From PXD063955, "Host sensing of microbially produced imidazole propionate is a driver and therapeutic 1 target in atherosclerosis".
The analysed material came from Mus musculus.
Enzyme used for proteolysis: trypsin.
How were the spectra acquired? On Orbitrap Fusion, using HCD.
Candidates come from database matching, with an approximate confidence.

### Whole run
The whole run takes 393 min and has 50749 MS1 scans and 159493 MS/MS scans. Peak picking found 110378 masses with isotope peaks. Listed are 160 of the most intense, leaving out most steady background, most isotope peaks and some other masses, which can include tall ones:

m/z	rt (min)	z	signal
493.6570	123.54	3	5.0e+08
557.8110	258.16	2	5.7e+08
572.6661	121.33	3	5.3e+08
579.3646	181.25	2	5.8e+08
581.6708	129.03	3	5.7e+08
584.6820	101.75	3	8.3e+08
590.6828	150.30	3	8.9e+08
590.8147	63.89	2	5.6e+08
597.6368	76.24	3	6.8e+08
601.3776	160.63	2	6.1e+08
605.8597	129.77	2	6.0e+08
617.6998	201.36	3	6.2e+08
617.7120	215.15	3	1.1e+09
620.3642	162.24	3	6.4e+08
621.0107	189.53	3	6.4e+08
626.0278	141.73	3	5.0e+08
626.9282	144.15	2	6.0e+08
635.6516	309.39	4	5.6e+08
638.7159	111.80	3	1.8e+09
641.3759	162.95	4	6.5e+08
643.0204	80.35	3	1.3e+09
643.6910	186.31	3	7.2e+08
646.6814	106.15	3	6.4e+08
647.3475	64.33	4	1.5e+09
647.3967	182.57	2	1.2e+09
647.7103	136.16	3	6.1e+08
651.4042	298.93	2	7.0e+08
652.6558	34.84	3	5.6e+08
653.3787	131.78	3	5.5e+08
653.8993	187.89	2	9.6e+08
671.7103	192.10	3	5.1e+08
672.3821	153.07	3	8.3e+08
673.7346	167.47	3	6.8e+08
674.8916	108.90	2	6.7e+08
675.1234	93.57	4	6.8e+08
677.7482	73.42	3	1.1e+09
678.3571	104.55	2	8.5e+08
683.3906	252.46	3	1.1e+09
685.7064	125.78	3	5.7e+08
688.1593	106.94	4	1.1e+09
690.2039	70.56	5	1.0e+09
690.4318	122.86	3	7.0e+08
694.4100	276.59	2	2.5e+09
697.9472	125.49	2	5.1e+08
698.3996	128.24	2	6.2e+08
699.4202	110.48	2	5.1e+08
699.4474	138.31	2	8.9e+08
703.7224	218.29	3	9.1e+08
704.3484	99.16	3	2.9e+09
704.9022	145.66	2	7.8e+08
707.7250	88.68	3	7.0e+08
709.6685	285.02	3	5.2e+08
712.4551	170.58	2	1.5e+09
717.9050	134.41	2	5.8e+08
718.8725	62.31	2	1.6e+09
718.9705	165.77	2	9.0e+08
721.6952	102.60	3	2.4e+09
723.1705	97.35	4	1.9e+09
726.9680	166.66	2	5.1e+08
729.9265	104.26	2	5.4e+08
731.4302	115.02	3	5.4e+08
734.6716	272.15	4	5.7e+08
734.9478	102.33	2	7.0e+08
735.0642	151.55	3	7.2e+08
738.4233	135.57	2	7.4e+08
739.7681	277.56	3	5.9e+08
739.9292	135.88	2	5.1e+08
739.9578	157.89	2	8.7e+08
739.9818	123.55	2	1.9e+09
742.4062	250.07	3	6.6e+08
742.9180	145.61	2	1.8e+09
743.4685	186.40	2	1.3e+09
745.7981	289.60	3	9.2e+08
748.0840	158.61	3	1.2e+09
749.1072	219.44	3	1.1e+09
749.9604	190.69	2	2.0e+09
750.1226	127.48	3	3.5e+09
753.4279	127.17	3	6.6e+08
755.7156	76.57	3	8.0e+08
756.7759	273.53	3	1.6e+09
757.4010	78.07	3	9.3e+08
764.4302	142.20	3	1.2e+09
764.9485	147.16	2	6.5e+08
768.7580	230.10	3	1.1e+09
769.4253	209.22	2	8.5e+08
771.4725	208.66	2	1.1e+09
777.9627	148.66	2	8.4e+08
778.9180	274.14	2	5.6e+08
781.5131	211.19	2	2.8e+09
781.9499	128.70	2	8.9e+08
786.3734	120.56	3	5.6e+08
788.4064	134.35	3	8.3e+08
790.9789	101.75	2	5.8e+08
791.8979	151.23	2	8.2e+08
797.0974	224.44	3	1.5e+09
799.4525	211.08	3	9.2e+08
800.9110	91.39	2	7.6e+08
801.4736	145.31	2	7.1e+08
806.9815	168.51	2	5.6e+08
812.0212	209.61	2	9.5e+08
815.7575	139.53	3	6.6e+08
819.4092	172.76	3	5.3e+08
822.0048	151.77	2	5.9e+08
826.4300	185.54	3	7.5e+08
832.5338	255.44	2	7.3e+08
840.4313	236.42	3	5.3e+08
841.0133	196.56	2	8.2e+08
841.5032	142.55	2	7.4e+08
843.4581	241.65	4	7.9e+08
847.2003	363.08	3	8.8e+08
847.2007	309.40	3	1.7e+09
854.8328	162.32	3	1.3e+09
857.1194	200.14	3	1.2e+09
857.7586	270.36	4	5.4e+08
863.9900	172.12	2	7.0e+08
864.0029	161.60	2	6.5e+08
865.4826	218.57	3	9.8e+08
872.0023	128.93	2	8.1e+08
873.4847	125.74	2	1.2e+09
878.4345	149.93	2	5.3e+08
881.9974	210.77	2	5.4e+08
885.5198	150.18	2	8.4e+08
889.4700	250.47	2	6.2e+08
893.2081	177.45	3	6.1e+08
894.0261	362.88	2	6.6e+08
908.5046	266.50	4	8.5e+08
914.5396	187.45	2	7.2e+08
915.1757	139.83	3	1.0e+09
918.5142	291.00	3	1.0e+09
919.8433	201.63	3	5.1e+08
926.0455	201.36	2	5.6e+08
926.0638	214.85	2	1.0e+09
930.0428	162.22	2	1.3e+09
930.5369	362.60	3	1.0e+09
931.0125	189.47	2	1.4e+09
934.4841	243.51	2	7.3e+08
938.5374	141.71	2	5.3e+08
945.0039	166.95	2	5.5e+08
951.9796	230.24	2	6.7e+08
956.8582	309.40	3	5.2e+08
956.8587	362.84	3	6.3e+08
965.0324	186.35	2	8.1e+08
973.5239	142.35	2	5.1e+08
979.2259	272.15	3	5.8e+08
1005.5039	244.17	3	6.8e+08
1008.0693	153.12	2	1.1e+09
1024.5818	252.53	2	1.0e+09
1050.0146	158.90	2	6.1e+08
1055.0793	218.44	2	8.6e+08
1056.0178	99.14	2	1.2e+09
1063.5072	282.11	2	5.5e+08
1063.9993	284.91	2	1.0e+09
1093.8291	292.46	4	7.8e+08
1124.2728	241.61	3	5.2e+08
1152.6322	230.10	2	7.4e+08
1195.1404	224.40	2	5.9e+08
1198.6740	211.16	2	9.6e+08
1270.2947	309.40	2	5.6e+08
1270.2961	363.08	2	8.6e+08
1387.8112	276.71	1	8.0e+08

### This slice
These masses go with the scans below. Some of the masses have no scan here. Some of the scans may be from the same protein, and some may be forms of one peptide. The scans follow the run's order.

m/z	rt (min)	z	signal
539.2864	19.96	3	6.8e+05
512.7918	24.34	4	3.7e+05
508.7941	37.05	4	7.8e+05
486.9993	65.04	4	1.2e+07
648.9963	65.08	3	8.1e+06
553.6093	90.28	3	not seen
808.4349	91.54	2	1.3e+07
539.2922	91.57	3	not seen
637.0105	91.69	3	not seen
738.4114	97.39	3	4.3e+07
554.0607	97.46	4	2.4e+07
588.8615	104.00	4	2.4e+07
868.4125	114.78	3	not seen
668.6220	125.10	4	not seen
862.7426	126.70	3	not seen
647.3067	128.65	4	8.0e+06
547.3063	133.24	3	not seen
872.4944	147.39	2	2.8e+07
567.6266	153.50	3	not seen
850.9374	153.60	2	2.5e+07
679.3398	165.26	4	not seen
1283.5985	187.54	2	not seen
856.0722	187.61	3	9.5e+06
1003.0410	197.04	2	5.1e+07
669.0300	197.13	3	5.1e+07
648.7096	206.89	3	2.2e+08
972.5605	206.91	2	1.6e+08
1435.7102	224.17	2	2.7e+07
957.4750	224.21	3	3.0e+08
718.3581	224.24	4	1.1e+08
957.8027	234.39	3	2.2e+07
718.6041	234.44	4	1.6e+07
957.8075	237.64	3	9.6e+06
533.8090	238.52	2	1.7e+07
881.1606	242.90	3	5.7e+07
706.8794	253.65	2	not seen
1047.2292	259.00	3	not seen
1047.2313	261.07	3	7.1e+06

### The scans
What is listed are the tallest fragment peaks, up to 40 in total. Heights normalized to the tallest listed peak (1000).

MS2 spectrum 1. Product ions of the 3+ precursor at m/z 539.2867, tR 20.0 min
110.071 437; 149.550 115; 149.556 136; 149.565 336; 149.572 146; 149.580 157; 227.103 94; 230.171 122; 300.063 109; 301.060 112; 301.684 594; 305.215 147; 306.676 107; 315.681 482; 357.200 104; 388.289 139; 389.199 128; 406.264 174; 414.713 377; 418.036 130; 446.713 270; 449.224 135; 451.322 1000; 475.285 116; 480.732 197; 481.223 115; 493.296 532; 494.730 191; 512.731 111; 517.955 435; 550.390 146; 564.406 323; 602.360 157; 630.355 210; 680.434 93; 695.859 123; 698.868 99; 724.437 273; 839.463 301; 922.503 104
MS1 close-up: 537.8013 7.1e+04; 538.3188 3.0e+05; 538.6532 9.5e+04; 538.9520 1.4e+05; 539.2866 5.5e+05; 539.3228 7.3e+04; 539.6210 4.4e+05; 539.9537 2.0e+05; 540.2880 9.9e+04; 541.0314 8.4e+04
Labelled peaks: y1 +K(tmtpro) at 451.322, y2 +I at 564.406, y3 +C(cam) at 724.437, y4 +D at 839.463, b1 +(tmtpro)-T at 406.264, b2 +S at 493.296, b3 +H at 630.355, b3 2+ at 315.681, b4 2+ +M(ox) at 389.199, b5 2+ +D at 446.713, y5-CH4SO at 922.503, b2-H2O at 475.285, b3-H2O 2+ at 306.676, a3 at 602.360, prec-CH4SO 3+ at 517.955, Imm-H at 110.071, whole tag at 305.215
Plausible peptides:
1. (tmtpro)-TSHM(ox)DC(cam)IK(tmtpro) [secure]

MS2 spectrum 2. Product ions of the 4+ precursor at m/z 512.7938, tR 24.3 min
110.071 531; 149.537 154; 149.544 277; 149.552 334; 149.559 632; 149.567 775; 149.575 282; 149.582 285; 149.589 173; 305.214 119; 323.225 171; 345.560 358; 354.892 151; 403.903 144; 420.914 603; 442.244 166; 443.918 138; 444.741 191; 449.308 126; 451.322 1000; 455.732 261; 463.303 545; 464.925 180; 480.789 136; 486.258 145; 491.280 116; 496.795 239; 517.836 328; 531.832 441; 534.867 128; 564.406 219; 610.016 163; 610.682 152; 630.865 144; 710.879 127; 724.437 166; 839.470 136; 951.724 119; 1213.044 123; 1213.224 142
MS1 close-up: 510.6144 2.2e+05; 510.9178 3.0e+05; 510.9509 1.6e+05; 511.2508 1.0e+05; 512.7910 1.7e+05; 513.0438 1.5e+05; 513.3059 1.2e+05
Compared with scan 1, this peptide measures about 432.31 Da heavier. Shared peaks include that scan's y1, y2, y3 and y4. Shifted by that mass, divided by the ion's charge: that scan's b3 2+ to 531.832 (b4 2+ here).
Labelled peaks: y1 +K(tmtpro) at 451.322, y2 +I at 564.406, y3 +C(cam) at 724.437, y4 +D at 839.470, b3 2+ +(tmtpro)-K(tmtpro)TS at 463.303, b4 2+ +H at 531.832, b4 3+ at 354.892, b5 3+ +M(ox) at 403.903, b6 3+ +D at 442.244, prec-CH4SO 4+ at 496.795, Imm-H at 110.071, whole tag at 305.214
Plausible peptides:
1. (tmtpro)-K(tmtpro)TSHM(ox)DC(cam)IK(tmtpro) [secure]

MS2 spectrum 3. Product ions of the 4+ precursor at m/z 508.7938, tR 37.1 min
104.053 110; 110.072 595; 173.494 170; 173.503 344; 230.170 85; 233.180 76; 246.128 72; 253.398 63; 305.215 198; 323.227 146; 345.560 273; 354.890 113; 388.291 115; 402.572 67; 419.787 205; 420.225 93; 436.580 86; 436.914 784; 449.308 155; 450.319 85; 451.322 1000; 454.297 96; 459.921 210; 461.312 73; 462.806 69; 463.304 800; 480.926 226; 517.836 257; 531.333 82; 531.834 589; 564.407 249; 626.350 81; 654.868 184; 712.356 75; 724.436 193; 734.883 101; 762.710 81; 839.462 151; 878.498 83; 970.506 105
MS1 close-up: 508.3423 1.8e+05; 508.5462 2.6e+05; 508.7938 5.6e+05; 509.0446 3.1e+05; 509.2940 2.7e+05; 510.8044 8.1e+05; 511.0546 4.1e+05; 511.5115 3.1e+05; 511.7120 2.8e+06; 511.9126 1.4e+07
Against scan 2, this peptide measures about 16.00 Da lighter. The peaks in common include that scan's b3 2+, b4 2+, b4 3+, y1, y2, y3 and y4. Moved by the same mass, divided by the ion's charge: that scan's b6 3+ to 436.914.
Labelled peaks: y1 +K(tmtpro) at 451.322, y2 +I at 564.407, y3 +C(cam) at 724.436, y4 +D at 839.462, y5 +M at 970.506, b2 2+ +(tmtpro)-K(tmtpro)T at 419.787, b3 2+ +S at 463.304, b4 2+ +H at 531.834, b4 3+ at 354.890, b6 2+ +MD at 654.868, b6 3+ at 436.914, b7 2+ +C(cam) at 734.883, b3-H2O 2+ at 454.297, Imm-M at 104.053, Imm-H at 110.072, whole tag at 305.215
Plausible peptides:
1. (tmtpro)-K(tmtpro)TSHMDC(cam)IK(tmtpro) [secure]

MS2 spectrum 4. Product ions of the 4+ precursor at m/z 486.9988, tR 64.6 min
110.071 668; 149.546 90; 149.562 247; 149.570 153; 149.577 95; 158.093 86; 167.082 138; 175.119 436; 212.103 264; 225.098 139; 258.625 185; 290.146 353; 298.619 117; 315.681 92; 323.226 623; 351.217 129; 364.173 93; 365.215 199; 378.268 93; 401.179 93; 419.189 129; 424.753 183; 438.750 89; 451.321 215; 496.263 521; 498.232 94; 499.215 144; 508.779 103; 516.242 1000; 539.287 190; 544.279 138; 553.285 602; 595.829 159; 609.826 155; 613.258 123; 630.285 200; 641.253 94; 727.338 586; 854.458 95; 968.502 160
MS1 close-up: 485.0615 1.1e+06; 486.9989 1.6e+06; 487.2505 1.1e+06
Labelled peaks: y1 +R at 175.119, y2 +D at 290.146, y3 +E at 419.189, y4 +P at 516.242, y4 2+ at 258.625, y5 +N at 630.285, y6 +P at 727.338, y6 2+ at 364.173, b3 2+ +(tmtpro)-HST at 315.681, b4 2+ +V at 365.215, b5 2+ +F at 438.750, b6 2+ +D at 496.263, b7 2+ +N at 553.285, b8 2+ +L at 609.826, y1-NH3 at 158.093, y3-H2O at 401.179, y4-H2O at 498.232, y4-NH3 at 499.215, y5-NH3 at 613.258, b7-H2O 2+ at 544.279, int. PN at 212.103, Imm-H at 110.071
Plausible peptides:
1. (tmtpro)-HSTVFDNLPNPEDR [secure]

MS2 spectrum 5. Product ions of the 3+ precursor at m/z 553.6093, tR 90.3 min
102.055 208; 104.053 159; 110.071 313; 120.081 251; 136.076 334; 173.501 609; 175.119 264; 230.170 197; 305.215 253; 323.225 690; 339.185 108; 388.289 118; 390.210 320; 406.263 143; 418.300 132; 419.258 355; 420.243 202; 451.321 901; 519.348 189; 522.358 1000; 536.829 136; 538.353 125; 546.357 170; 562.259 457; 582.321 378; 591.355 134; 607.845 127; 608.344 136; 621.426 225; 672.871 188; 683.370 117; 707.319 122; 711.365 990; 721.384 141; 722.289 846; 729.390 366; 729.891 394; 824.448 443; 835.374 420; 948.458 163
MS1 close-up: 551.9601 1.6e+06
Labelled peaks: y1 +R at 175.119, y3 +NT at 390.210, y5 +GD at 562.259, y6 +C(cam) at 722.289, y7 +L at 835.374, y8 +L at 948.458, b1 +(tmtpro)-N at 419.258, b2 +Y at 582.321, b3 +E at 711.365, b4 +L at 824.448, a3 at 683.370, Imm-E at 102.055, Imm-Y at 136.076, whole tag at 305.215
Plausible peptides:
1. (tmtpro)-NYELLC(cam)GDNTR [secure]

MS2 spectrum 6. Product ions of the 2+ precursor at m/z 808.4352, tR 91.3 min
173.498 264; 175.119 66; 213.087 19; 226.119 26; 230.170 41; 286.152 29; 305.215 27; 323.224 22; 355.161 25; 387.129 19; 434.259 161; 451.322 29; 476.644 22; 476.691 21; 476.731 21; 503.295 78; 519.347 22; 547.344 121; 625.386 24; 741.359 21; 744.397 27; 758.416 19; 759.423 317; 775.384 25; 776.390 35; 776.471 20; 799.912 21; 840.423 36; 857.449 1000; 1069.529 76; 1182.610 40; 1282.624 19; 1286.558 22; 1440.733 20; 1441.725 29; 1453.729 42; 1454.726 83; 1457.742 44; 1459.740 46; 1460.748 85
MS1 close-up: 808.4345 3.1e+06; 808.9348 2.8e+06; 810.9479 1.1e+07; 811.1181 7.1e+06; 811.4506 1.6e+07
Labelled peaks: y1 +R at 175.119, y4 +SIQ at 503.295, y7 +PQE at 857.449, y9 +PD at 1069.529, y10 +L at 1182.610, b1 +(tmtpro)-E at 434.259, b2 +L at 547.344, b4 +PD at 759.423, y2-NH3 at 286.152, y7-NH3 at 840.423, a2 at 519.347, int. PD at 213.087, int. PQ at 226.119, int. PQE at 355.161, whole tag at 305.215
Plausible peptides:
1. (tmtpro)-ELPDPQESIQR [secure]

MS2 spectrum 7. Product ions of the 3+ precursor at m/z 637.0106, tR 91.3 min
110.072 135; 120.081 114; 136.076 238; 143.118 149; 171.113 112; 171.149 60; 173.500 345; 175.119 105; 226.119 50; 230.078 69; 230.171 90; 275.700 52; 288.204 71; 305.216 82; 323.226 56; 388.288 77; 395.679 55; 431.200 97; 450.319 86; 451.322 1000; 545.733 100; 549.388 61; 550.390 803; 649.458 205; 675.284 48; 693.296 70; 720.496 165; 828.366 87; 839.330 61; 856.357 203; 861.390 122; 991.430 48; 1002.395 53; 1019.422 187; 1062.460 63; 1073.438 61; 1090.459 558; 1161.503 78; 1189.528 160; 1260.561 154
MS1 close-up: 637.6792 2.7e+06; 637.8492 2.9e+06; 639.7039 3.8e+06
Labelled peaks: y1 +K(tmtpro) at 451.322, y2 +V at 550.390, y2 2+ at 275.700, y3 +V at 649.458, y4 +A at 720.496, b2 +DN at 230.078, b6 at 693.296, b7 +Y at 856.357, b8 +Y at 1019.422, b9 +A at 1090.459, b9 2+ at 545.733, b10 +V at 1189.528, b11 +A at 1260.561, b6-H2O at 675.284, b7-NH3 at 839.330, b8-NH3 at 1002.395, b9-NH3 at 1073.438, a7 at 828.366, a8 at 991.430, a9 at 1062.460, int. AV-CO at 143.118, int. AV at 171.113, int. PQ at 226.119, Imm-H at 110.072, Imm-Y at 136.076, whole tag at 305.216
Plausible peptides:
1. DNPQTHYYAVAVVK(tmtpro) [secure]

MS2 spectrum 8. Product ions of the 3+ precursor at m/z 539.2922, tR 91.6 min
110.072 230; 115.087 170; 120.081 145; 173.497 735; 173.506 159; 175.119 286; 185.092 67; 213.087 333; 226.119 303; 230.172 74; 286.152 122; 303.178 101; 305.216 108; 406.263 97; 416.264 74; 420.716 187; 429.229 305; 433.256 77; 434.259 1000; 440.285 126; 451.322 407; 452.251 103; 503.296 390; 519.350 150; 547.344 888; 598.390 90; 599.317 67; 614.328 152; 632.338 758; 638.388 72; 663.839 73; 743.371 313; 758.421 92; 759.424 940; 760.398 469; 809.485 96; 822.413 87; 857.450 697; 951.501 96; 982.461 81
Same neutral mass as scan 6, in a different charge state and at about the same time. Shared peaks include that scan's b1, b2, b4, y1, y4 and y7.
Labelled peaks: y1 +R at 175.119, y2 +Q at 303.178, y3 +I at 416.264, y4 +S at 503.296, y5 +E at 632.338, y6 +Q at 760.398, y7 +P at 857.450, y7 2+ at 429.229, b1 +(tmtpro)-E at 434.259, b2 +L at 547.344, b4 +PD at 759.424, y2-NH3 at 286.152, y5-H2O at 614.328, y6-NH3 at 743.371, y7-NH3 2+ at 420.716, a1 at 406.263, a2 at 519.350, int. PD-CO at 185.092, int. PD at 213.087, int. PQ at 226.119, whole tag at 305.216
Plausible peptides:
1. (tmtpro)-ELPDPQESIQR [secure]

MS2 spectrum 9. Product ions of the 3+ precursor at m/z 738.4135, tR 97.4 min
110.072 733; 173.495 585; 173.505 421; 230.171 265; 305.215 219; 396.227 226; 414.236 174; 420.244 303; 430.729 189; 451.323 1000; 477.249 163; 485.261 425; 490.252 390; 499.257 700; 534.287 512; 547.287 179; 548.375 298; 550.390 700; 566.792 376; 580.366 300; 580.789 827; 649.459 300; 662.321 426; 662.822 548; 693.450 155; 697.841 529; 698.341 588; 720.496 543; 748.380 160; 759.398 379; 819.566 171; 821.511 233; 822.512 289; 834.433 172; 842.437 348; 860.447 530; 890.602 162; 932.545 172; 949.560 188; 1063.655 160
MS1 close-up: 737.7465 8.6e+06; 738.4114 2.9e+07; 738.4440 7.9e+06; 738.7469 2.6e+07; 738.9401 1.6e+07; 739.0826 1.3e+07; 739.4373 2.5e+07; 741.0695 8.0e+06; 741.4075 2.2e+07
Against scan 7, this peptide measures about 304.21 Da heavier. Recurring here: that scan's y1, y2, y3 and y4. Moved by the same mass, divided by the ion's charge: scan 7's b2 to 534.287, b9 2+ to 697.841.
Labelled peaks: y1 +K(tmtpro) at 451.323, y2 +V at 550.390, y3 +V at 649.459, y4 +A at 720.496, y5 +V at 819.566, y6 +A at 890.602, b1 +(tmtpro)-D at 420.244, b2 +N at 534.287, b4 +PQ at 759.398, b5 +T at 860.447, b6 2+ +H at 499.257, b7 2+ +Y at 580.789, b8 2+ +Y at 662.321, b9 2+ +A at 697.841, b5-H2O at 842.437, b6-H2O 2+ at 490.252, Imm-H at 110.072, whole tag at 305.215, b8 2+ M+1 at 662.822, b9 2+ M+1 at 698.341
Plausible peptides:
1. (tmtpro)-DNPQTHYYAVAVVK(tmtpro) [secure]

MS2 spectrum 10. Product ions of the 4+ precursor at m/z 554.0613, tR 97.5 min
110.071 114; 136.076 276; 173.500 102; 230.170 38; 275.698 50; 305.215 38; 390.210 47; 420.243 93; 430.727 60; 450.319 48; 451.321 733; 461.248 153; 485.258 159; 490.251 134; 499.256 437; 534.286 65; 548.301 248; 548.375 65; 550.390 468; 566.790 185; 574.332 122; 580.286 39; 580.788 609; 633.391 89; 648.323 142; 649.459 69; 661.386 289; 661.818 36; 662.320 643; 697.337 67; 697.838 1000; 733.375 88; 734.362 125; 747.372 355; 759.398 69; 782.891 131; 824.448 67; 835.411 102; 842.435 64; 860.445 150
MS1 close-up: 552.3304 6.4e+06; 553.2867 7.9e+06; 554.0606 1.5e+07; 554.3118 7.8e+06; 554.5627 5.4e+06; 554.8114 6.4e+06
Same neutral mass as scan 9, in a different charge state and at about the same time. Shared peaks include that scan's b5, b6 2+, b7 2+, b8 2+, b9 2+, y1, y2 and y3.
Labelled peaks: y1 +K(tmtpro) at 451.321, y2 +V at 550.390, y2 2+ at 275.698, y3 +V at 649.459, b1 +(tmtpro)-D at 420.243, b2 +N at 534.286, b4 +PQ at 759.398, b5 +T at 860.445, b6 2+ +H at 499.256, b7 2+ +Y at 580.788, b8 2+ +Y at 662.320, b9 2+ +A at 697.838, b10 2+ +V at 747.372, b11 2+ +A at 782.891, b5-H2O at 842.435, b6-H2O 2+ at 490.251, Imm-H at 110.071, Imm-Y at 136.076, whole tag at 305.215
Plausible peptides:
1. (tmtpro)-DNPQTHYYAVAVVK(tmtpro) [secure]
Probably mixed in: (tmtpro)-DAGIYTC(cam)IATNR, charge 3, m/z 553.62; its peaks: y3 at 390.210, y4 at 461.248, b3 at 548.301, y5 at 574.332, b4 at 661.386, y6 at 734.362, b5 at 824.448, y7 at 835.411

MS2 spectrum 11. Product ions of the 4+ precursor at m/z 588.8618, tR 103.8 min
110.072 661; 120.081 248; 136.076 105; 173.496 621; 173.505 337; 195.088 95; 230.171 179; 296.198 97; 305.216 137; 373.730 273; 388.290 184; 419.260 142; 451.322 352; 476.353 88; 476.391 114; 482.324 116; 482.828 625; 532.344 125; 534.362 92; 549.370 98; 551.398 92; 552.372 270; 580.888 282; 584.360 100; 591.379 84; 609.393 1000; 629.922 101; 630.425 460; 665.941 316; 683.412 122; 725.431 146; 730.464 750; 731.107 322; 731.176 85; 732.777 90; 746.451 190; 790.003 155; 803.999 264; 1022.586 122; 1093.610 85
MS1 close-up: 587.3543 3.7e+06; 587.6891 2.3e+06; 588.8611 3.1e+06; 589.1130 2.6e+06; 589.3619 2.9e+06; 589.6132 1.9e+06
Labelled peaks: y1 +K(tmtpro) at 451.322, y2 +T at 552.372, y3 +G at 609.393, y4 +H at 746.451, y4 2+ at 373.730, y7 +AEF at 1093.610, b1 +(tmtpro)-N at 419.260, b2 +L at 532.344, b3 2+ +K(tmtpro) at 482.828, b5 2+ +PV at 580.888, b6 2+ +V at 630.425, b7 2+ +A at 665.941, b8 2+ +E at 730.464, b9 2+ +F at 803.999, y2-H2O at 534.362, y3-H2O at 591.379, y3-H2O 2+ at 296.198, prec-H2O 4+ at 584.360, int. HG at 195.088, Imm-H at 110.072, Imm-F at 120.081, whole tag at 305.216
Plausible peptides:
1. (tmtpro)-NLK(tmtpro)PVVAEFHGTK(tmtpro) [secure]

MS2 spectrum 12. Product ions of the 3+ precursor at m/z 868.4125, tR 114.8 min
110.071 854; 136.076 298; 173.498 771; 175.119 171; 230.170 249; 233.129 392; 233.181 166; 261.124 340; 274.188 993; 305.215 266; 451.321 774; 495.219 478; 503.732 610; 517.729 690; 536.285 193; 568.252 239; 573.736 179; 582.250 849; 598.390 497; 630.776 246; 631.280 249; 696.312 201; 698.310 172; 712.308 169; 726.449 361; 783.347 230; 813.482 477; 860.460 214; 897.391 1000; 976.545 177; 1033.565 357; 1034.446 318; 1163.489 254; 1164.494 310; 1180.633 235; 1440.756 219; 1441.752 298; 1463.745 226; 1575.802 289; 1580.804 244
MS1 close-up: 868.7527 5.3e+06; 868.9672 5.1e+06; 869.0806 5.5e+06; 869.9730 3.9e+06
Labelled peaks: y1 +K(tmtpro) at 451.321, y2 +F at 598.390, y4 +GA at 726.449, y5 +S at 813.482, y6 +Y at 976.545, y7 +G at 1033.565, y8 +F at 1180.633, y10 +PY at 1440.756, b2 +(tmtpro)-C(cam)A at 536.285, b3 +C(cam) at 696.312, b4 +S at 783.347, b5 +N at 897.391, b6 +H at 1034.446, b6 2+ at 517.729, b7 +E at 1163.489, b7 2+ at 582.250, b8 2+ +P at 630.776, b9 2+ +Y at 712.308, b7-NH3 2+ at 573.736, int. PY-CO at 233.129, int. PY at 261.124, Imm-H at 110.071, Imm-Y at 136.076, whole tag at 305.215, b8 2+ M+1 at 631.280, b7 M+1 at 1164.494, y10 M+1 at 1441.752
Plausible peptides:
1. (tmtpro)-C(cam)AC(cam)SNHEPYFGYSGAFK(tmtpro) [secure]

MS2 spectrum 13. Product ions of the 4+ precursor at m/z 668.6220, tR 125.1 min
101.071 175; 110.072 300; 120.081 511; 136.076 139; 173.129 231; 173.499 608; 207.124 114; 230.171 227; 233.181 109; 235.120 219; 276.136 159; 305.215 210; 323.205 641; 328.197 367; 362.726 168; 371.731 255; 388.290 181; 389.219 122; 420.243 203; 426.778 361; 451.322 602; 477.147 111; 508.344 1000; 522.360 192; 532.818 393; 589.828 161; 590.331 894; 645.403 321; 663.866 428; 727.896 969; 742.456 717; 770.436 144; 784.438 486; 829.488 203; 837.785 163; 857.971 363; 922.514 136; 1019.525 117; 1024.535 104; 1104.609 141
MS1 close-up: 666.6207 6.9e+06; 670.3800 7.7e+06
Labelled peaks: y1 +K(tmtpro) at 451.322, y2 +G at 508.344, y3 +H at 645.403, y3 2+ at 323.205, y4 +P at 742.456, y4 2+ at 371.731, y5 +S at 829.488, y7 +FQ at 1104.609, b1 +(tmtpro)-D at 420.243, b2 2+ +K(tmtpro) at 426.778, b4 2+ +PD at 532.818, b5 2+ +N(deam) at 590.331, b6 2+ +F at 663.866, b7 2+ +Q at 727.896, b8 2+ +L at 784.438, b9 2+ +F at 857.971, int. PH-CO at 207.124, int. PH at 235.120, int. FQ at 276.136, int. FQL at 389.219, Imm-Q at 101.071, Imm-H at 110.072, Imm-F at 120.081, whole tag at 305.215
Plausible peptides:
1. (tmtpro)-DK(tmtpro)PDN(deam)FQLFQSPHGK(tmtpro) [secure]

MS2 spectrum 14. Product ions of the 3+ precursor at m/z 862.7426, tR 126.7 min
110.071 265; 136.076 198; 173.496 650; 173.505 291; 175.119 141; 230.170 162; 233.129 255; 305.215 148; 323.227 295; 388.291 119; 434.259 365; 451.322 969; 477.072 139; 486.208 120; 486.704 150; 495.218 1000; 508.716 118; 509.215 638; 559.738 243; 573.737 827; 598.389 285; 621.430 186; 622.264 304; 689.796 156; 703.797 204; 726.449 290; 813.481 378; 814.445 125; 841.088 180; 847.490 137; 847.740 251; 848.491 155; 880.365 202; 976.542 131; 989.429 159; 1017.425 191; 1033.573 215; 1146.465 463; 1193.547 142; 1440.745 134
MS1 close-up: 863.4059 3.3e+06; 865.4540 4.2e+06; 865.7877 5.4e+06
Relative to scan 12, the neutral mass is about 17.01 Da lighter. The peaks in common include that scan's y1, y2, y4, y5, y6, y7 and y10. Shifted by that mass, divided by the ion's charge: scan 12's b5 to 880.365, b6 to 1017.425, b6 2+ to 509.215, b7 to 1146.465, b7 2+ to 573.737.
Labelled peaks: y1 +K(tmtpro) at 451.322, y2 +F at 598.389, y4 +GA at 726.449, y5 +S at 813.481, y6 +Y at 976.542, y7 +G at 1033.573, y10 +PYF at 1440.745, b5 at 880.365, b6 +H at 1017.425, b6 2+ at 509.215, b7 +E at 1146.465, b7 2+ at 573.737, b8 2+ +P at 622.264, b9 2+ +Y at 703.797, a6 at 989.429, Imm-H at 110.071, Imm-Y at 136.076, whole tag at 305.215
Plausible peptides:
1. (tmtpro)-C(cam)AC(cam)SN(-nh3)HEPYFGYSGAFK(tmtpro) [favoured]

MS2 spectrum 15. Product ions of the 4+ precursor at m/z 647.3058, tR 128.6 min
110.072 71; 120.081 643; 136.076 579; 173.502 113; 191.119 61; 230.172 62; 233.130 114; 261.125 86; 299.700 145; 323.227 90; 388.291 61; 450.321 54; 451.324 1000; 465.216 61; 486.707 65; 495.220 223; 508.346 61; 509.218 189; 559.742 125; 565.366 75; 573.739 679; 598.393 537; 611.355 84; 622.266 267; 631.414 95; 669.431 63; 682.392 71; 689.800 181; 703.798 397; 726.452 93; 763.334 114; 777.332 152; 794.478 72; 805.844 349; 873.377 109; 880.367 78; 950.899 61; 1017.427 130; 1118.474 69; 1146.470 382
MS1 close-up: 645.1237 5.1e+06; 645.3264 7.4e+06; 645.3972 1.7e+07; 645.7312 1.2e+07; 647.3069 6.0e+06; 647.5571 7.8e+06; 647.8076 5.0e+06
Against scan 12, the neutral mass is about 17.02 Da lighter. Recurring here: that scan's y1, y2 and y4. Shifted by that mass, divided by the ion's charge: scan 12's b5 to 880.367, b6 to 1017.427, b6 2+ to 509.218, b7 to 1146.470, b7 2+ to 573.739.
Labelled peaks: y1 +K(tmtpro) at 451.324, y2 +F at 598.393, y2 2+ at 299.700, y3 +A at 669.431, y4 +G at 726.452, b5 at 880.367, b6 +H at 1017.427, b6 2+ at 509.218, b7 +E at 1146.470, b7 2+ at 573.739, b8 2+ +P at 622.266, b9 2+ +Y at 703.798, b10 2+ +F at 777.332, b11 2+ +G at 805.844, b14-NH3 2+ at 950.899, a7 at 1118.474, int. PY-CO at 233.130, int. PY at 261.125, int. PYFG at 465.216, Imm-H at 110.072, Imm-F at 120.081, Imm-Y at 136.076
Plausible peptides:
1. (tmtpro)-C(cam)AC(cam)SN(-nh3)HEPYFGYSGAFK(tmtpro) [favoured]

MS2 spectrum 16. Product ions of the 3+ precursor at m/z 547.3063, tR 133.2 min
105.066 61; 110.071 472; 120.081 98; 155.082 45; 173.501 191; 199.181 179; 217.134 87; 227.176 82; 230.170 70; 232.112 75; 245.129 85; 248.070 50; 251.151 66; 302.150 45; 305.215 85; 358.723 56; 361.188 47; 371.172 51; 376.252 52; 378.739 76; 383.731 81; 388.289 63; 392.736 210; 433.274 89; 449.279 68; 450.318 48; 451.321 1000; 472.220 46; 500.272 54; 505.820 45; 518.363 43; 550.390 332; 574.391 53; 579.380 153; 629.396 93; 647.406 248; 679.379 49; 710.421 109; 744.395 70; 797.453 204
Labelled peaks: y1 +K(tmtpro) at 451.321, y2 +V at 550.390, y3 +C(cam) at 710.421, y4 +S at 797.453, b2 +IL at 227.176, b5 +ESG at 500.272, b7 +PF at 744.395, a2 at 199.181, int. GP at 155.082, int. PF-CO at 217.134, int. PF at 245.129, int. SC(cam) at 248.070, int. GPF at 302.150, Imm-F at 120.081, whole tag at 305.215
Plausible peptides:
1. ILESGPFVSC(cam)VK(tmtpro) [secure]

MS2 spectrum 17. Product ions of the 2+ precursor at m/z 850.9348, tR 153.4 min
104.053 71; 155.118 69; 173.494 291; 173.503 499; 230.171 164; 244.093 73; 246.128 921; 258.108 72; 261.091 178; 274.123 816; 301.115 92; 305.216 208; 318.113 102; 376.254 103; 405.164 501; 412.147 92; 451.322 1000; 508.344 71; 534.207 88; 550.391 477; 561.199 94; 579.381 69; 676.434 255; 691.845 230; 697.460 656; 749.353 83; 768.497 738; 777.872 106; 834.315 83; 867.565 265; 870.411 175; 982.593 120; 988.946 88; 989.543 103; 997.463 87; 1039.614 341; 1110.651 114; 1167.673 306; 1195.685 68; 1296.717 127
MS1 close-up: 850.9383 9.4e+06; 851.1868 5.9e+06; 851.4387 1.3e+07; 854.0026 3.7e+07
Labelled peaks: y1 +K(tmtpro) at 451.322, y2 +V at 550.391, y3 +F at 697.460, y4 +A at 768.497, y5 +V at 867.565, y6 +D at 982.593, y7 +G at 1039.614, y8 +A at 1110.651, y9 +G at 1167.673, y10 +E at 1296.717, b2 +C(cam)L at 274.123, b3 +M at 405.164, b4 +E at 534.207, b8 at 834.315, a2 at 246.128, int. AGD at 244.093, int. EGA at 258.108, int. ME at 261.091, int. GAGD at 301.115, int. MEG at 318.113, Imm-M at 104.053, whole tag at 305.216
Plausible peptides:
1. C(cam)LMEGAGDVAFVK(tmtpro) [secure]

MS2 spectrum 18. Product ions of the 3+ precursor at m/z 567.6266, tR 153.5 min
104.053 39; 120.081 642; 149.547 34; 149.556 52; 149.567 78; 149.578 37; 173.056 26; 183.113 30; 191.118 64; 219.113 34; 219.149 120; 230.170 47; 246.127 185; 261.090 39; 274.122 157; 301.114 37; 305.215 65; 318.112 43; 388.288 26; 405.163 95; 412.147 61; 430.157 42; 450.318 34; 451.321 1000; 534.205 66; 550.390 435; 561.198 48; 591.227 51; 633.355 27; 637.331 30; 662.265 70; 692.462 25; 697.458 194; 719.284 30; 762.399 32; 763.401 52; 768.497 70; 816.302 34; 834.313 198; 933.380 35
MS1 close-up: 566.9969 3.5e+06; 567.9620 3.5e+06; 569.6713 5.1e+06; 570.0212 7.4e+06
The same neutral mass as scan 17, at another charge and at about the same time. Shared peaks include that scan's b2, b3, b4, b8, y1, y2, y3 and y4.
Labelled peaks: y1 +K(tmtpro) at 451.321, y2 +V at 550.390, y3 +F at 697.458, y4 +A at 768.497, b2 +C(cam)L at 274.122, b3 +M at 405.163, b4 +E at 534.205, b5 +G at 591.227, b6 +A at 662.265, b7 +G at 719.284, b8 +D at 834.313, b9 +V at 933.380, b8-H2O at 816.302, a2 at 246.127, int. GD at 173.056, int. AF-CO at 191.118, int. AF at 219.113, int. ME at 261.090, int. GAGD at 301.114, int. MEG at 318.112, Imm-M at 104.053, Imm-F at 120.081, whole tag at 305.215
Plausible peptides:
1. C(cam)LMEGAGDVAFVK(tmtpro) [secure]

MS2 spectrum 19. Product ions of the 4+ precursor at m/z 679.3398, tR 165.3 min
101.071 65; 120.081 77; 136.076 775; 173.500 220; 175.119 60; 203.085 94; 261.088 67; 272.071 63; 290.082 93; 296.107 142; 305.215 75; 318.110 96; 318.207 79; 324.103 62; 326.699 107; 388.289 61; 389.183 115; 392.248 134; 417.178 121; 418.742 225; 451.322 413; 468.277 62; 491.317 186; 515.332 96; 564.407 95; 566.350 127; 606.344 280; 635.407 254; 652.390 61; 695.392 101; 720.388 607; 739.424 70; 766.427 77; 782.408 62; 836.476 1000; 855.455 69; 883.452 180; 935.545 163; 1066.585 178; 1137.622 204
Labelled peaks: y1 +R at 175.119, y5 at 515.332, y6 +H at 652.390, y6 2+ at 326.699, y7 +S at 739.424, y8 +P at 836.476, y8 2+ at 418.742, y9 +V at 935.545, y9 2+ at 468.277, y10 +M at 1066.585, y11 +A at 1137.622, b1 +(tmtpro)-S at 392.248, b2 +V at 491.317, b3 +D at 606.344, int. AM at 203.085, int. EC(cam)-H2O at 272.071, int. EC(cam) at 290.082, int. C(cam)Y-CO at 296.107, int. C(cam)Y at 324.103, Imm-Q at 101.071, Imm-Y at 136.076, whole tag at 305.215
Plausible peptides:
1. (tmtpro)-SVDDYQEC(cam)YLAMVPSHAVVAR [secure]

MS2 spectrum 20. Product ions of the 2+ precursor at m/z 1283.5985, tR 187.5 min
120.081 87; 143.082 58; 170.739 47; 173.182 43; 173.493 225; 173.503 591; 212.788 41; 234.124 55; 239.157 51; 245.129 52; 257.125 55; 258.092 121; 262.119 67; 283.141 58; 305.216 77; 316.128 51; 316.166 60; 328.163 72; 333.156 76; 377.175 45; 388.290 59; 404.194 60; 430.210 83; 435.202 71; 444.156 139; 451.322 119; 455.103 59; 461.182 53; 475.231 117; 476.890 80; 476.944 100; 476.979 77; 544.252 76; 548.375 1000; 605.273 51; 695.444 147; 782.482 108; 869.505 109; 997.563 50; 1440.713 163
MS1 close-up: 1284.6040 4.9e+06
Labelled peaks: y1 +K(tmtpro) at 451.322, y2 +P at 548.375, y3 +F at 695.444, y4 +S at 782.482, y5 +S at 869.505, y6 +Q at 997.563, y10 at 1440.713, b2 +AA at 143.082, b4 +AN at 328.163, b5 +F at 475.231, b6-NH3 at 605.273, int. NF-CO at 234.124, int. FP at 245.129, int. AAN at 257.125, int. PC(cam) at 258.092, int. NF at 262.119, int. ANF at 333.156, int. AANF at 404.194, int. PC(cam)AD at 444.156, Imm-F at 120.081, whole tag at 305.216
Plausible peptides:
1. AAANFFSASC(cam)VPC(cam)ADQSSFPK(tmtpro) [secure]

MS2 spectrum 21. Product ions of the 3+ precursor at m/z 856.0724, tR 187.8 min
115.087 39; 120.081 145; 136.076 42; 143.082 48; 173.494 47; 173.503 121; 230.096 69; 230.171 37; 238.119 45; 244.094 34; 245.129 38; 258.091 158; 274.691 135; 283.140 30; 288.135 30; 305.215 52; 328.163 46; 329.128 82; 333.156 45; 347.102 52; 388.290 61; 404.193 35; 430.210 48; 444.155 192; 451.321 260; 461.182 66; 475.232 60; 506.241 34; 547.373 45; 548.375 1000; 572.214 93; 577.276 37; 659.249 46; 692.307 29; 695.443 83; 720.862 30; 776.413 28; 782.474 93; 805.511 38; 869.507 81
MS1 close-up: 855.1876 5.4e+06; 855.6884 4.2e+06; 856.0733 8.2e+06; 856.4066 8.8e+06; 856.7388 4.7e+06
The same neutral mass as scan 20, at another charge and at about the same time. Recurring here: scan 20's b2, b4, b5, y1, y2, y3, y4 and y5.
Labelled peaks: y1 +K(tmtpro) at 451.321, y2 +P at 548.375, y2 2+ at 274.691, y3 +F at 695.443, y4 +S at 782.474, y5 +S at 869.507, y10 2+ at 720.862, b2 +AA at 143.082, b4 +AN at 328.163, b5 +F at 475.232, b7-NH3 at 692.307, a2 at 115.087, int. PC(cam)-CO at 230.096, int. DQ at 244.094, int. FP at 245.129, int. PC(cam) at 258.091, int. PC(cam)A at 329.128, int. ANF at 333.156, int. C(cam)AD at 347.102, int. AANF at 404.193, int. PC(cam)AD at 444.155, int. PC(cam)ADQ at 572.214, int. PC(cam)ADQS at 659.249, Imm-F at 120.081, whole tag at 305.215
Plausible peptides:
1. AAANFFSASC(cam)VPC(cam)ADQSSFPK(tmtpro) [probable]

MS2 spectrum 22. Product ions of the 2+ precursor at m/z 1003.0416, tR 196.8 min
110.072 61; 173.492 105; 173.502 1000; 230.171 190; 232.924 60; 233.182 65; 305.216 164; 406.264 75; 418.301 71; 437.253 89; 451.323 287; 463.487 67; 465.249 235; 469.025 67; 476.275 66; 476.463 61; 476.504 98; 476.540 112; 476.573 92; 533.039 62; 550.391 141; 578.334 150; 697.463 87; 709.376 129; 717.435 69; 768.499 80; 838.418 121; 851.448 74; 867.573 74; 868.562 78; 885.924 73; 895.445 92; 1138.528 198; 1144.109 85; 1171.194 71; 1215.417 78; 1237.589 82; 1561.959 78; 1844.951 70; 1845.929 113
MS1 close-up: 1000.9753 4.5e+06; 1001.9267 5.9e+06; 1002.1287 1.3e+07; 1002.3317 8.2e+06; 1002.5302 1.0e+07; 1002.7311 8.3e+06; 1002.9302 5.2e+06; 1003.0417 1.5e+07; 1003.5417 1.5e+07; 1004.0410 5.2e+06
Relative to scan 18, this peptide measures about 304.21 Da heavier. Recurring here: that scan's y1, y2, y3 and y4. Shifted by that mass: that scan's b2 to 578.334, b3 to 709.376, b4 to 838.418, b5 to 895.445, b8 to 1138.528.
Labelled peaks: y1 +K(tmtpro) at 451.323, y2 +V at 550.391, y3 +F at 697.463, y4 +A at 768.499, y5 +V at 867.573, b1 +(tmtpro)-C(cam) at 465.249, b2 +L at 578.334, b3 +M at 709.376, b4 +E at 838.418, b5 +G at 895.445, b8 +AGD at 1138.528, b9 +V at 1237.589, a1 at 437.253, whole tag at 305.216
Plausible peptides:
1. (tmtpro)-C(cam)LMEGAGDVAFVK(tmtpro) [secure]

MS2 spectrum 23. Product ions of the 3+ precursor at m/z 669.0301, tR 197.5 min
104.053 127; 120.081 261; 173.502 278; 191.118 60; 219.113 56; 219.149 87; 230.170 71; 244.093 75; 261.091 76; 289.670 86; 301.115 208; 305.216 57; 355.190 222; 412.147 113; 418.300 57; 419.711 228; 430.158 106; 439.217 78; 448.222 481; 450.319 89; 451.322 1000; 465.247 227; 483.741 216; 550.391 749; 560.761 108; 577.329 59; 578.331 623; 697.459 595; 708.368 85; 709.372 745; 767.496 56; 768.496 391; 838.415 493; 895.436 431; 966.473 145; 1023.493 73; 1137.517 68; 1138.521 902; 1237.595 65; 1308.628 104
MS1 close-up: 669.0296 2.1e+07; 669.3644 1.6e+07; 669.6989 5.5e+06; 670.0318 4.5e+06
The same neutral mass as scan 22, in a different charge state. The peaks in common include scan 22's b4, b5, b8, b9, y1, y2, y3 and y4.
Labelled peaks: y1 +K(tmtpro) at 451.322, y2 +V at 550.391, y3 +F at 697.459, y4 +A at 768.496, b1 +(tmtpro)-C(cam) at 465.247, b2 +L at 578.331, b3 +M at 709.372, b4 +E at 838.415, b5 +G at 895.436, b6 +A at 966.473, b7 +G at 1023.493, b8 +D at 1138.521, b9 +V at 1237.595, b10 +A at 1308.628, int. AF-CO at 191.118, int. AF at 219.113, int. AGD at 244.093, int. ME at 261.091, int. GAGD at 301.115, Imm-M at 104.053, Imm-F at 120.081, whole tag at 305.216
Plausible peptides:
1. (tmtpro)-C(cam)LMEGAGDVAFVK(tmtpro) [secure]

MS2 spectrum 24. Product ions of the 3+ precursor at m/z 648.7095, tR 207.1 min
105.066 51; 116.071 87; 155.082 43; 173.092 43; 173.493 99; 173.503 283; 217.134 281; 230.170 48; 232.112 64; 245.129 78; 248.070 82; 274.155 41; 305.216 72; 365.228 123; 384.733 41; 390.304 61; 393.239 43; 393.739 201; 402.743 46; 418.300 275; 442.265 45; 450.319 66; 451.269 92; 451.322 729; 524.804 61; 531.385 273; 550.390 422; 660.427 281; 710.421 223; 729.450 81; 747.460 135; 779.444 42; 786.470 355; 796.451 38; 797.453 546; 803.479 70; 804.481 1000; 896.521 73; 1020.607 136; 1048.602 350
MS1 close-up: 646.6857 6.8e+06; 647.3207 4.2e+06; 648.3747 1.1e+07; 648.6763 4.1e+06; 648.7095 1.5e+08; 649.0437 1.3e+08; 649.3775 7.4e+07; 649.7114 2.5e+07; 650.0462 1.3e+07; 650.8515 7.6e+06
Relative to scan 16, the neutral mass is about 304.21 Da heavier. Recurring here: that scan's y1, y2, y3 and y4. Shifted by that mass: scan 16's b2 to 531.385, b5 to 804.481, b7 to 1048.602.
Labelled peaks: y1 +K(tmtpro) at 451.322, y2 +V at 550.390, y3 +C(cam) at 710.421, y4 +S at 797.453, y5 +V at 896.521, b1 +(tmtpro)-I at 418.300, b2 +L at 531.385, b3 +E at 660.427, b4 +S at 747.460, b5 +G at 804.481, b7 +PF at 1048.602, y4-H2O at 779.444, b4-H2O at 729.450, b5-H2O at 786.470, a1 at 390.304, a7 at 1020.607, int. GP at 155.082, int. PF-CO at 217.134, int. PF at 245.129, int. SC(cam) at 248.070, whole tag at 305.216
Plausible peptides:
1. (tmtpro)-ILESGPFVSC(cam)VK(tmtpro) [secure]

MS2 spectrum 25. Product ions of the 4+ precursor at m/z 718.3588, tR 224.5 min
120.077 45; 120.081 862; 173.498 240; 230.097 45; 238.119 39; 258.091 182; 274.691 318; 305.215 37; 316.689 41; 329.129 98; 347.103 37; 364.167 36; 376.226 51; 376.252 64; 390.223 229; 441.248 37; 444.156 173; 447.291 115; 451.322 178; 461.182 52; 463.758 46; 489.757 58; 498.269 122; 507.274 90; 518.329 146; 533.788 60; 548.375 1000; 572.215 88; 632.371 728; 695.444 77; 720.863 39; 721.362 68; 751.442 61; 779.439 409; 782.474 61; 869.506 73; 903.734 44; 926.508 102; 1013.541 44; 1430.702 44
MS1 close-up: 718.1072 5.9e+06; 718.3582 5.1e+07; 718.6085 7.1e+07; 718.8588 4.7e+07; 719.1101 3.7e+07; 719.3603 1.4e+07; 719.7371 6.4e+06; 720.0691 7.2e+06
Compared with scan 21, this peptide measures about 304.21 Da heavier. Shared peaks include scan 21's y1, y2, y2 2+, y3, y4, y5 and y10 2+. Moved by the same mass: that scan's b2 to 447.291, b4 to 632.371, b5 to 779.439.
Labelled peaks: y1 +K(tmtpro) at 451.322, y2 +P at 548.375, y2 2+ at 274.691, y3 +F at 695.444, y4 +S at 782.474, y5 +S at 869.506, y10 2+ at 720.863, b1 +(tmtpro)-A at 376.252, b2 +A at 447.291, b3 +A at 518.329, b4 +N at 632.371, b5 +F at 779.439, b6 +F at 926.508, b7 +S at 1013.541, b11 at 1430.702, a5 at 751.442, int. PC(cam)-CO at 230.097, int. PC(cam) at 258.091, int. PC(cam)A at 329.129, int. C(cam)AD at 347.103, int. PC(cam)AD at 444.156, int. PC(cam)ADQ at 572.215, Imm-F at 120.081, whole tag at 305.215, y10 2+ M+1 at 721.362
Plausible peptides:
1. (tmtpro)-AAANFFSASC(cam)VPC(cam)ADQSSFPK(tmtpro) [secure]

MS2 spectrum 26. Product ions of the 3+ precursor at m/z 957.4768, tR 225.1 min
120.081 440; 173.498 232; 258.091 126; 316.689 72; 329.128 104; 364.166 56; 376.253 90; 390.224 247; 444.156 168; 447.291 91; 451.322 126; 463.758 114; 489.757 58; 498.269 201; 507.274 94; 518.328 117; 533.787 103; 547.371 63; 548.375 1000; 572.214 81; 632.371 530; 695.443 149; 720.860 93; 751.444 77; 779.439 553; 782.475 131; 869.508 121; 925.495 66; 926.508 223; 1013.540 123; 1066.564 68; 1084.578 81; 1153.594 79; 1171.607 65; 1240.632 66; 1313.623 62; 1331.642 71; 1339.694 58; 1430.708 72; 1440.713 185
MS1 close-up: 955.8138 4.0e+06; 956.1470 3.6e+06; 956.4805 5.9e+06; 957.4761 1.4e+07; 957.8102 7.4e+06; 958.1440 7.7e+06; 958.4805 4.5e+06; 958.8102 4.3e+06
The same neutral mass as scan 25, in a different charge state. Shared peaks include scan 25's b7, b11, y1, y2, y3, y4, y5 and y10 2+.
Labelled peaks: y1 +K(tmtpro) at 451.322, y2 +P at 548.375, y3 +F at 695.443, y4 +S at 782.475, y5 +S at 869.508, y10 at 1440.713, y10 2+ at 720.860, b1 +(tmtpro)-A at 376.253, b2 +A at 447.291, b3 +A at 518.328, b4 +N at 632.371, b5 +F at 779.439, b6 +F at 926.508, b7 +S at 1013.540, b8 +A at 1084.578, b9 +S at 1171.607, b10 +C(cam) at 1331.642, b11 +V at 1430.708, b8-H2O at 1066.564, b9-H2O at 1153.594, b10-H2O at 1313.623, a5 at 751.444, int. PC(cam) at 258.091, int. PC(cam)A at 329.128, int. PC(cam)AD at 444.156, int. PC(cam)ADQ at 572.214, Imm-F at 120.081
Plausible peptides:
1. (tmtpro)-AAANFFSASC(cam)VPC(cam)ADQSSFPK(tmtpro) [secure]

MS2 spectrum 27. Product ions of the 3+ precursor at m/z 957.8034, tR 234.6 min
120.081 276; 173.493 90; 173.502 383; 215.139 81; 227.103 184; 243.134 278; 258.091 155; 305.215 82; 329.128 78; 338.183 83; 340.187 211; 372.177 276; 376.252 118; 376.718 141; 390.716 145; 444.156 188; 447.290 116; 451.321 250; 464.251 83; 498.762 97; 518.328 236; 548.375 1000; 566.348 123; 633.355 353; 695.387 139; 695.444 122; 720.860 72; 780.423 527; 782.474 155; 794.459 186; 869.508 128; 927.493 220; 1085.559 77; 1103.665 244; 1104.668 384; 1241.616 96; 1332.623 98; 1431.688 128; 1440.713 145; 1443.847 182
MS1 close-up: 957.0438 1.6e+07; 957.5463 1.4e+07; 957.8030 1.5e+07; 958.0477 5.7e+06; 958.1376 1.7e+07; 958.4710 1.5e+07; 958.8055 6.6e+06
Against scan 26, this peptide measures about 0.98 Da heavier. Recurring here: scan 26's b3, y1, y2, y3, y4, y5, y10 and y10 2+. Shifted by that mass: scan 26's b4 to 633.355, b5 to 780.423, b6 to 927.493, b8 to 1085.559, b10 to 1332.623.
Labelled peaks: y1 +K(tmtpro) at 451.321, y2 +P at 548.375, y3 +F at 695.444, y4 +S at 782.474, y5 +S at 869.508, y10 at 1440.713, y10 2+ at 720.860, b1 +(tmtpro)-A at 376.252, b2 +A at 447.290, b3 +A at 518.328, b4 +N(deam) at 633.355, b5 +F at 780.423, b6 +F at 927.493, b8 +SA at 1085.559, b10 +SC(cam) at 1332.623, b11 +V at 1431.688, int. PC(cam) at 258.091, int. PC(cam)A at 329.128, int. PC(cam)AD at 444.156, Imm-F at 120.081, whole tag at 305.215
Plausible peptides:
1. (tmtpro)-AAAN(deam)FFSASC(cam)VPC(cam)ADQSSFPK(tmtpro) [secure]

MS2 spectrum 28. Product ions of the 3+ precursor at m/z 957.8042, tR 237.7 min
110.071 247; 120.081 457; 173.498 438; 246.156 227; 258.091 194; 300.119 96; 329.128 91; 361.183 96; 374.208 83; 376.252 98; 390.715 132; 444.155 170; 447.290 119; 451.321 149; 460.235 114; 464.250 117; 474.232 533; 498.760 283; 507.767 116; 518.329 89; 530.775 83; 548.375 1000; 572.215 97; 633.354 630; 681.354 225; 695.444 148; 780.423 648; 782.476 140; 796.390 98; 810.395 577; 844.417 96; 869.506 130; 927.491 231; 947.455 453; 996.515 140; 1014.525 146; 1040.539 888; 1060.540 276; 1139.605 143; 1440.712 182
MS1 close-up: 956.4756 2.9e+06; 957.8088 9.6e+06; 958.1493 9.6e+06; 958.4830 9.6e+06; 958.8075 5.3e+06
Same precursor as scan 27, but 3 min later. Recurring here: scan 27's b5, b6, y1, y2, y3, y4, y5 and y10.
Labelled peaks: y1 +K(tmtpro) at 451.321, y2 +P at 548.375, y3 +F at 695.444, y4 +S at 782.476, y5 +S at 869.506, y10 at 1440.712, b1 +(tmtpro)-A at 376.252, b2 +A at 447.290, b3 +A at 518.329, b4 +N(deam) at 633.354, b5 +F at 780.423, b6 +F at 927.491, b7 +S at 1014.525, b7-H2O at 996.515, int. PC(cam) at 258.091, int. PC(cam)A at 329.128, int. PC(cam)AD at 444.155, int. PC(cam)ADQ at 572.215, Imm-F at 120.081
Plausible peptides:
1. (tmtpro)-AAAN(deam)FFSASC(cam)VPC(cam)ADQSSFPK(tmtpro) [secure]

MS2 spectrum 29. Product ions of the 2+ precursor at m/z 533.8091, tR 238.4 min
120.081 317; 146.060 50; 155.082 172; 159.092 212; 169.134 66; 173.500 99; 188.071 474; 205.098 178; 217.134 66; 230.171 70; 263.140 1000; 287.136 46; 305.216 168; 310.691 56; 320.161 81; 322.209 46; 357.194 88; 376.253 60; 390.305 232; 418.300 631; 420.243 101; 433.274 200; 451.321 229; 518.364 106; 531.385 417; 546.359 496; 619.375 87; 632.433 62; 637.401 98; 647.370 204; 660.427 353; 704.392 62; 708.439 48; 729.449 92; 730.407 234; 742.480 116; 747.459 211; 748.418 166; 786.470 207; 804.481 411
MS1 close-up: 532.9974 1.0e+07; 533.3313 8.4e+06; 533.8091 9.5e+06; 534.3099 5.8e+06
Against scan 24, the neutral mass is about 877.50 Da lighter. Recurring here: scan 24's b1, b2, b3, b4 and b5.
Labelled peaks: y2 +PF at 263.140, y3 +G at 320.161, b1 +(tmtpro)-I at 418.300, b2 +L at 531.385, b3 +E at 660.427, b4 +S at 747.459, b5 +G at 804.481, b4-H2O at 729.449, b5-H2O at 786.470, a1 at 390.305, a3 at 632.433, int. GP at 155.082, Imm-F at 120.081, whole tag at 305.216
Plausible peptides:
1. (tmtpro)-ILESGPF [probable]

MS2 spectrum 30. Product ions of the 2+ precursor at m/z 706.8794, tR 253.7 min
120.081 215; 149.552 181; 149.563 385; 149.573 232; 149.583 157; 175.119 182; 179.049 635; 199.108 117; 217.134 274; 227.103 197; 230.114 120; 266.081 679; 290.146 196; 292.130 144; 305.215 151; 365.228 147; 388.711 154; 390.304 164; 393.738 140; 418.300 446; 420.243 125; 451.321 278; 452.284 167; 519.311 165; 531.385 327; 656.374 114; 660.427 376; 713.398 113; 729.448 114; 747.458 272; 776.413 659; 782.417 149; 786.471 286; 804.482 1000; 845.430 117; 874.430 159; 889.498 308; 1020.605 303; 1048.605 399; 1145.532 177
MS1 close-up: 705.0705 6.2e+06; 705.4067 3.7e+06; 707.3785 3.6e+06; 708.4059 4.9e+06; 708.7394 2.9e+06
Compared with scan 29, the neutral mass is about 346.14 Da heavier. The peaks in common include that scan's b1, b2, b3, b4 and b5.
Labelled peaks: y1 +C(cam) at 179.049, y2 +S at 266.081, b1 +(tmtpro)-I at 418.300, b2 +L at 531.385, b3 +E at 660.427, b4 +S at 747.458, b5 +G at 804.482, b7 +PF at 1048.605, b4-H2O at 729.448, b5-H2O at 786.471, a1 at 390.304, a7 at 1020.605, Imm-F at 120.081, whole tag at 305.215
Plausible peptides:
1. (tmtpro)-ILESGPFVSC(cam) [probable]

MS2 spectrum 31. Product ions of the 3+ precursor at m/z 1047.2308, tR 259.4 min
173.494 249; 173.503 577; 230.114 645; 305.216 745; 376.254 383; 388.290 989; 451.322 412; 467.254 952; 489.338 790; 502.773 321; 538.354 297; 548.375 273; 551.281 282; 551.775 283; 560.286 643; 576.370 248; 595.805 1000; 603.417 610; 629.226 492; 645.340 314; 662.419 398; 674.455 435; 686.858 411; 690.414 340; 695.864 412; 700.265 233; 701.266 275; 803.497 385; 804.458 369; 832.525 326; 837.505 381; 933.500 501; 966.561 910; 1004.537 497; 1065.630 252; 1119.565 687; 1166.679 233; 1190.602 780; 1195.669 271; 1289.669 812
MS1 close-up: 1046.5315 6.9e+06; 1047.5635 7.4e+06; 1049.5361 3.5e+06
Labelled peaks: y2 +PN at 230.114, y3 +K(tmtpro) at 662.419, y5 +GL at 832.525, y8 +YEA at 1195.669, b1 +(tmtpro)-A at 376.254, b2 +I at 489.338, b3 +S at 576.370, b4 +N at 690.414, b5 +N at 804.458, b6 +E at 933.500, b7 +A at 1004.537, b8 +D at 1119.565, b9 +A at 1190.602, b10 +V at 1289.669, a3 at 548.375, int. GLK(tmtpro) at 603.417, int. AGLK(tmtpro) at 674.455, whole tag at 305.216
Plausible peptides:
1. (tmtpro)-AISNNEADAVTLDGGLVYEAGLK(tmtpro)PN [secure]

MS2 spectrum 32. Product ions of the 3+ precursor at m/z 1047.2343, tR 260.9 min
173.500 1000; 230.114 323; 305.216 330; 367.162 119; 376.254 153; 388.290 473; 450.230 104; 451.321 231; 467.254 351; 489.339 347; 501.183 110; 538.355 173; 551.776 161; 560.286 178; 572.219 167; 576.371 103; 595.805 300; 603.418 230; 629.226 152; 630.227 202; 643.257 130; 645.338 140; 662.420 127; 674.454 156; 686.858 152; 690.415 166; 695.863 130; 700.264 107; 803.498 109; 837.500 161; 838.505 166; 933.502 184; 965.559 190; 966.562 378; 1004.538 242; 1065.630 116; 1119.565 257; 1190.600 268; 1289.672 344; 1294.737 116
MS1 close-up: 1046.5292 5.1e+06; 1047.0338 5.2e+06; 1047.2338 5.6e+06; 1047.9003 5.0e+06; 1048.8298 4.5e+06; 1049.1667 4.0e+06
Same precursor as scan 31, but 2 min later. Recurring here: scan 31's b4, b6, b7, b8, b9, b10, y2 and y3.
Labelled peaks: y2 +PN at 230.114, y3 +K(tmtpro) at 662.420, y9 at 1294.737, b1 +(tmtpro)-A at 376.254, b2 +I at 489.339, b3 +S at 576.371, b4 +N at 690.415, b6 +NE at 933.502, b7 +A at 1004.538, b8 +D at 1119.565, b9 +A at 1190.600, b10 +V at 1289.672, int. GLK(tmtpro) at 603.418, int. AGLK(tmtpro) at 674.454, whole tag at 305.216
Plausible peptides:
1. (tmtpro)-AISNNEADAVTLDGGLVYEAGLK(tmtpro)PN [secure]

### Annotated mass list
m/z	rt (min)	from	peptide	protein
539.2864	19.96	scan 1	(tmtpro)-TSHM(ox)DC(cam)IK(tmtpro)	TF of Bos taurus, a contaminant
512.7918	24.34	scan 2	(tmtpro)-K(tmtpro)TSHM(ox)DC(cam)IK(tmtpro)	TF of Bos taurus, a contaminant
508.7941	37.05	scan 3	(tmtpro)-K(tmtpro)TSHMDC(cam)IK(tmtpro)	TF of Bos taurus, a contaminant
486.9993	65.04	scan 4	(tmtpro)-HSTVFDNLPNPEDR	TF of Bos taurus, a contaminant
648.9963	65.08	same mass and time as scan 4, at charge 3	(tmtpro)-HSTVFDNLPNPEDR	TF of Bos taurus, a contaminant
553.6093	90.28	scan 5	(tmtpro)-NYELLC(cam)GDNTR	TF of Bos taurus, a contaminant
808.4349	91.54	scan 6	(tmtpro)-ELPDPQESIQR	TF of Bos taurus, a contaminant
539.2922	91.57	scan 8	(tmtpro)-ELPDPQESIQR	TF of Bos taurus, a contaminant
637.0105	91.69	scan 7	DNPQTHYYAVAVVK(tmtpro)	TF of Bos taurus, a contaminant
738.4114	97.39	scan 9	(tmtpro)-DNPQTHYYAVAVVK(tmtpro)	TF of Bos taurus, a contaminant
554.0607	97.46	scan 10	(tmtpro)-DNPQTHYYAVAVVK(tmtpro)	TF of Bos taurus, a contaminant
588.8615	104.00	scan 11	(tmtpro)-NLK(tmtpro)PVVAEFHGTK(tmtpro)	TF of Bos taurus, a contaminant
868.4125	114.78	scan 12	(tmtpro)-C(cam)AC(cam)SNHEPYFGYSGAFK(tmtpro)	TF of Bos taurus, a contaminant
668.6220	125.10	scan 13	(tmtpro)-DK(tmtpro)PDN(deam)FQLFQSPHGK(tmtpro)	TF of Bos taurus, a contaminant
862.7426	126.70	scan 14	(tmtpro)-C(cam)AC(cam)SN(-nh3)HEPYFGYSGAFK(tmtpro) (uncertain)	TF of Bos taurus, a contaminant, if the peptide is right
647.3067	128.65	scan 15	(tmtpro)-C(cam)AC(cam)SN(-nh3)HEPYFGYSGAFK(tmtpro) (uncertain)	TF of Bos taurus, a contaminant, if the peptide is right
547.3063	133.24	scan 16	ILESGPFVSC(cam)VK(tmtpro)	TF of Bos taurus, a contaminant
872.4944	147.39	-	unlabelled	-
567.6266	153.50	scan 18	C(cam)LMEGAGDVAFVK(tmtpro)	TF of Bos taurus, a contaminant
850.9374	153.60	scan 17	C(cam)LMEGAGDVAFVK(tmtpro)	TF of Bos taurus, a contaminant
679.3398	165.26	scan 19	(tmtpro)-SVDDYQEC(cam)YLAMVPSHAVVAR	TF of Bos taurus, a contaminant
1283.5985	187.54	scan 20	AAANFFSASC(cam)VPC(cam)ADQSSFPK(tmtpro)	TF of Bos taurus, a contaminant
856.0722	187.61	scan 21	AAANFFSASC(cam)VPC(cam)ADQSSFPK(tmtpro)	TF of Bos taurus, a contaminant
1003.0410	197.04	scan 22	(tmtpro)-C(cam)LMEGAGDVAFVK(tmtpro)	TF of Bos taurus, a contaminant
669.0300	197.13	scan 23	(tmtpro)-C(cam)LMEGAGDVAFVK(tmtpro)	TF of Bos taurus, a contaminant
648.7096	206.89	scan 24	(tmtpro)-ILESGPFVSC(cam)VK(tmtpro)	TF of Bos taurus, a contaminant
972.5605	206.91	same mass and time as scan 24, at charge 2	(tmtpro)-ILESGPFVSC(cam)VK(tmtpro)	TF of Bos taurus, a contaminant
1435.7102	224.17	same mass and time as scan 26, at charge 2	(tmtpro)-AAANFFSASC(cam)VPC(cam)ADQSSFPK(tmtpro)	TF of Bos taurus, a contaminant
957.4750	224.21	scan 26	(tmtpro)-AAANFFSASC(cam)VPC(cam)ADQSSFPK(tmtpro)	TF of Bos taurus, a contaminant
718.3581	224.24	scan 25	(tmtpro)-AAANFFSASC(cam)VPC(cam)ADQSSFPK(tmtpro)	TF of Bos taurus, a contaminant
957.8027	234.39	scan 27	(tmtpro)-AAAN(deam)FFSASC(cam)VPC(cam)ADQSSFPK(tmtpro)	TF of Bos taurus, a contaminant
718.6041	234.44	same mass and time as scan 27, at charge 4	(tmtpro)-AAAN(deam)FFSASC(cam)VPC(cam)ADQSSFPK(tmtpro)	TF of Bos taurus, a contaminant
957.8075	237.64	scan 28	(tmtpro)-AAAN(deam)FFSASC(cam)VPC(cam)ADQSSFPK(tmtpro)	TF of Bos taurus, a contaminant
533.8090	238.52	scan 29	(tmtpro)-ILESGPF	TF of Bos taurus, a contaminant
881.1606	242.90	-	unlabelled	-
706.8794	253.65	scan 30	(tmtpro)-ILESGPFVSC(cam)	TF of Bos taurus, a contaminant
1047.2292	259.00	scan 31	(tmtpro)-AISNNEADAVTLDGGLVYEAGLK(tmtpro)PN	TF of Bos taurus, a contaminant
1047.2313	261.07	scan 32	(tmtpro)-AISNNEADAVTLDGGLVYEAGLK(tmtpro)PN	TF of Bos taurus, a contaminant

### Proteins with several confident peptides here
- Scans 1, 2, 3, 4, 5, 6, 7, 8, 9, 10, 11, 12, 13, 16, 17, 18, 19, 20, 21, 22, 23, 24, 25, 26, 27, 28, 29, 30, 31 and 32: 16 peptides of Serotransferrin (TF, Q29443, Bos taurus), a common contaminant. These scans cover residues 48-120, 156-187, 200-243, 245-255, 257-277 and 300-314 of its 704 residues. Scans 14 and 15 may belong here too.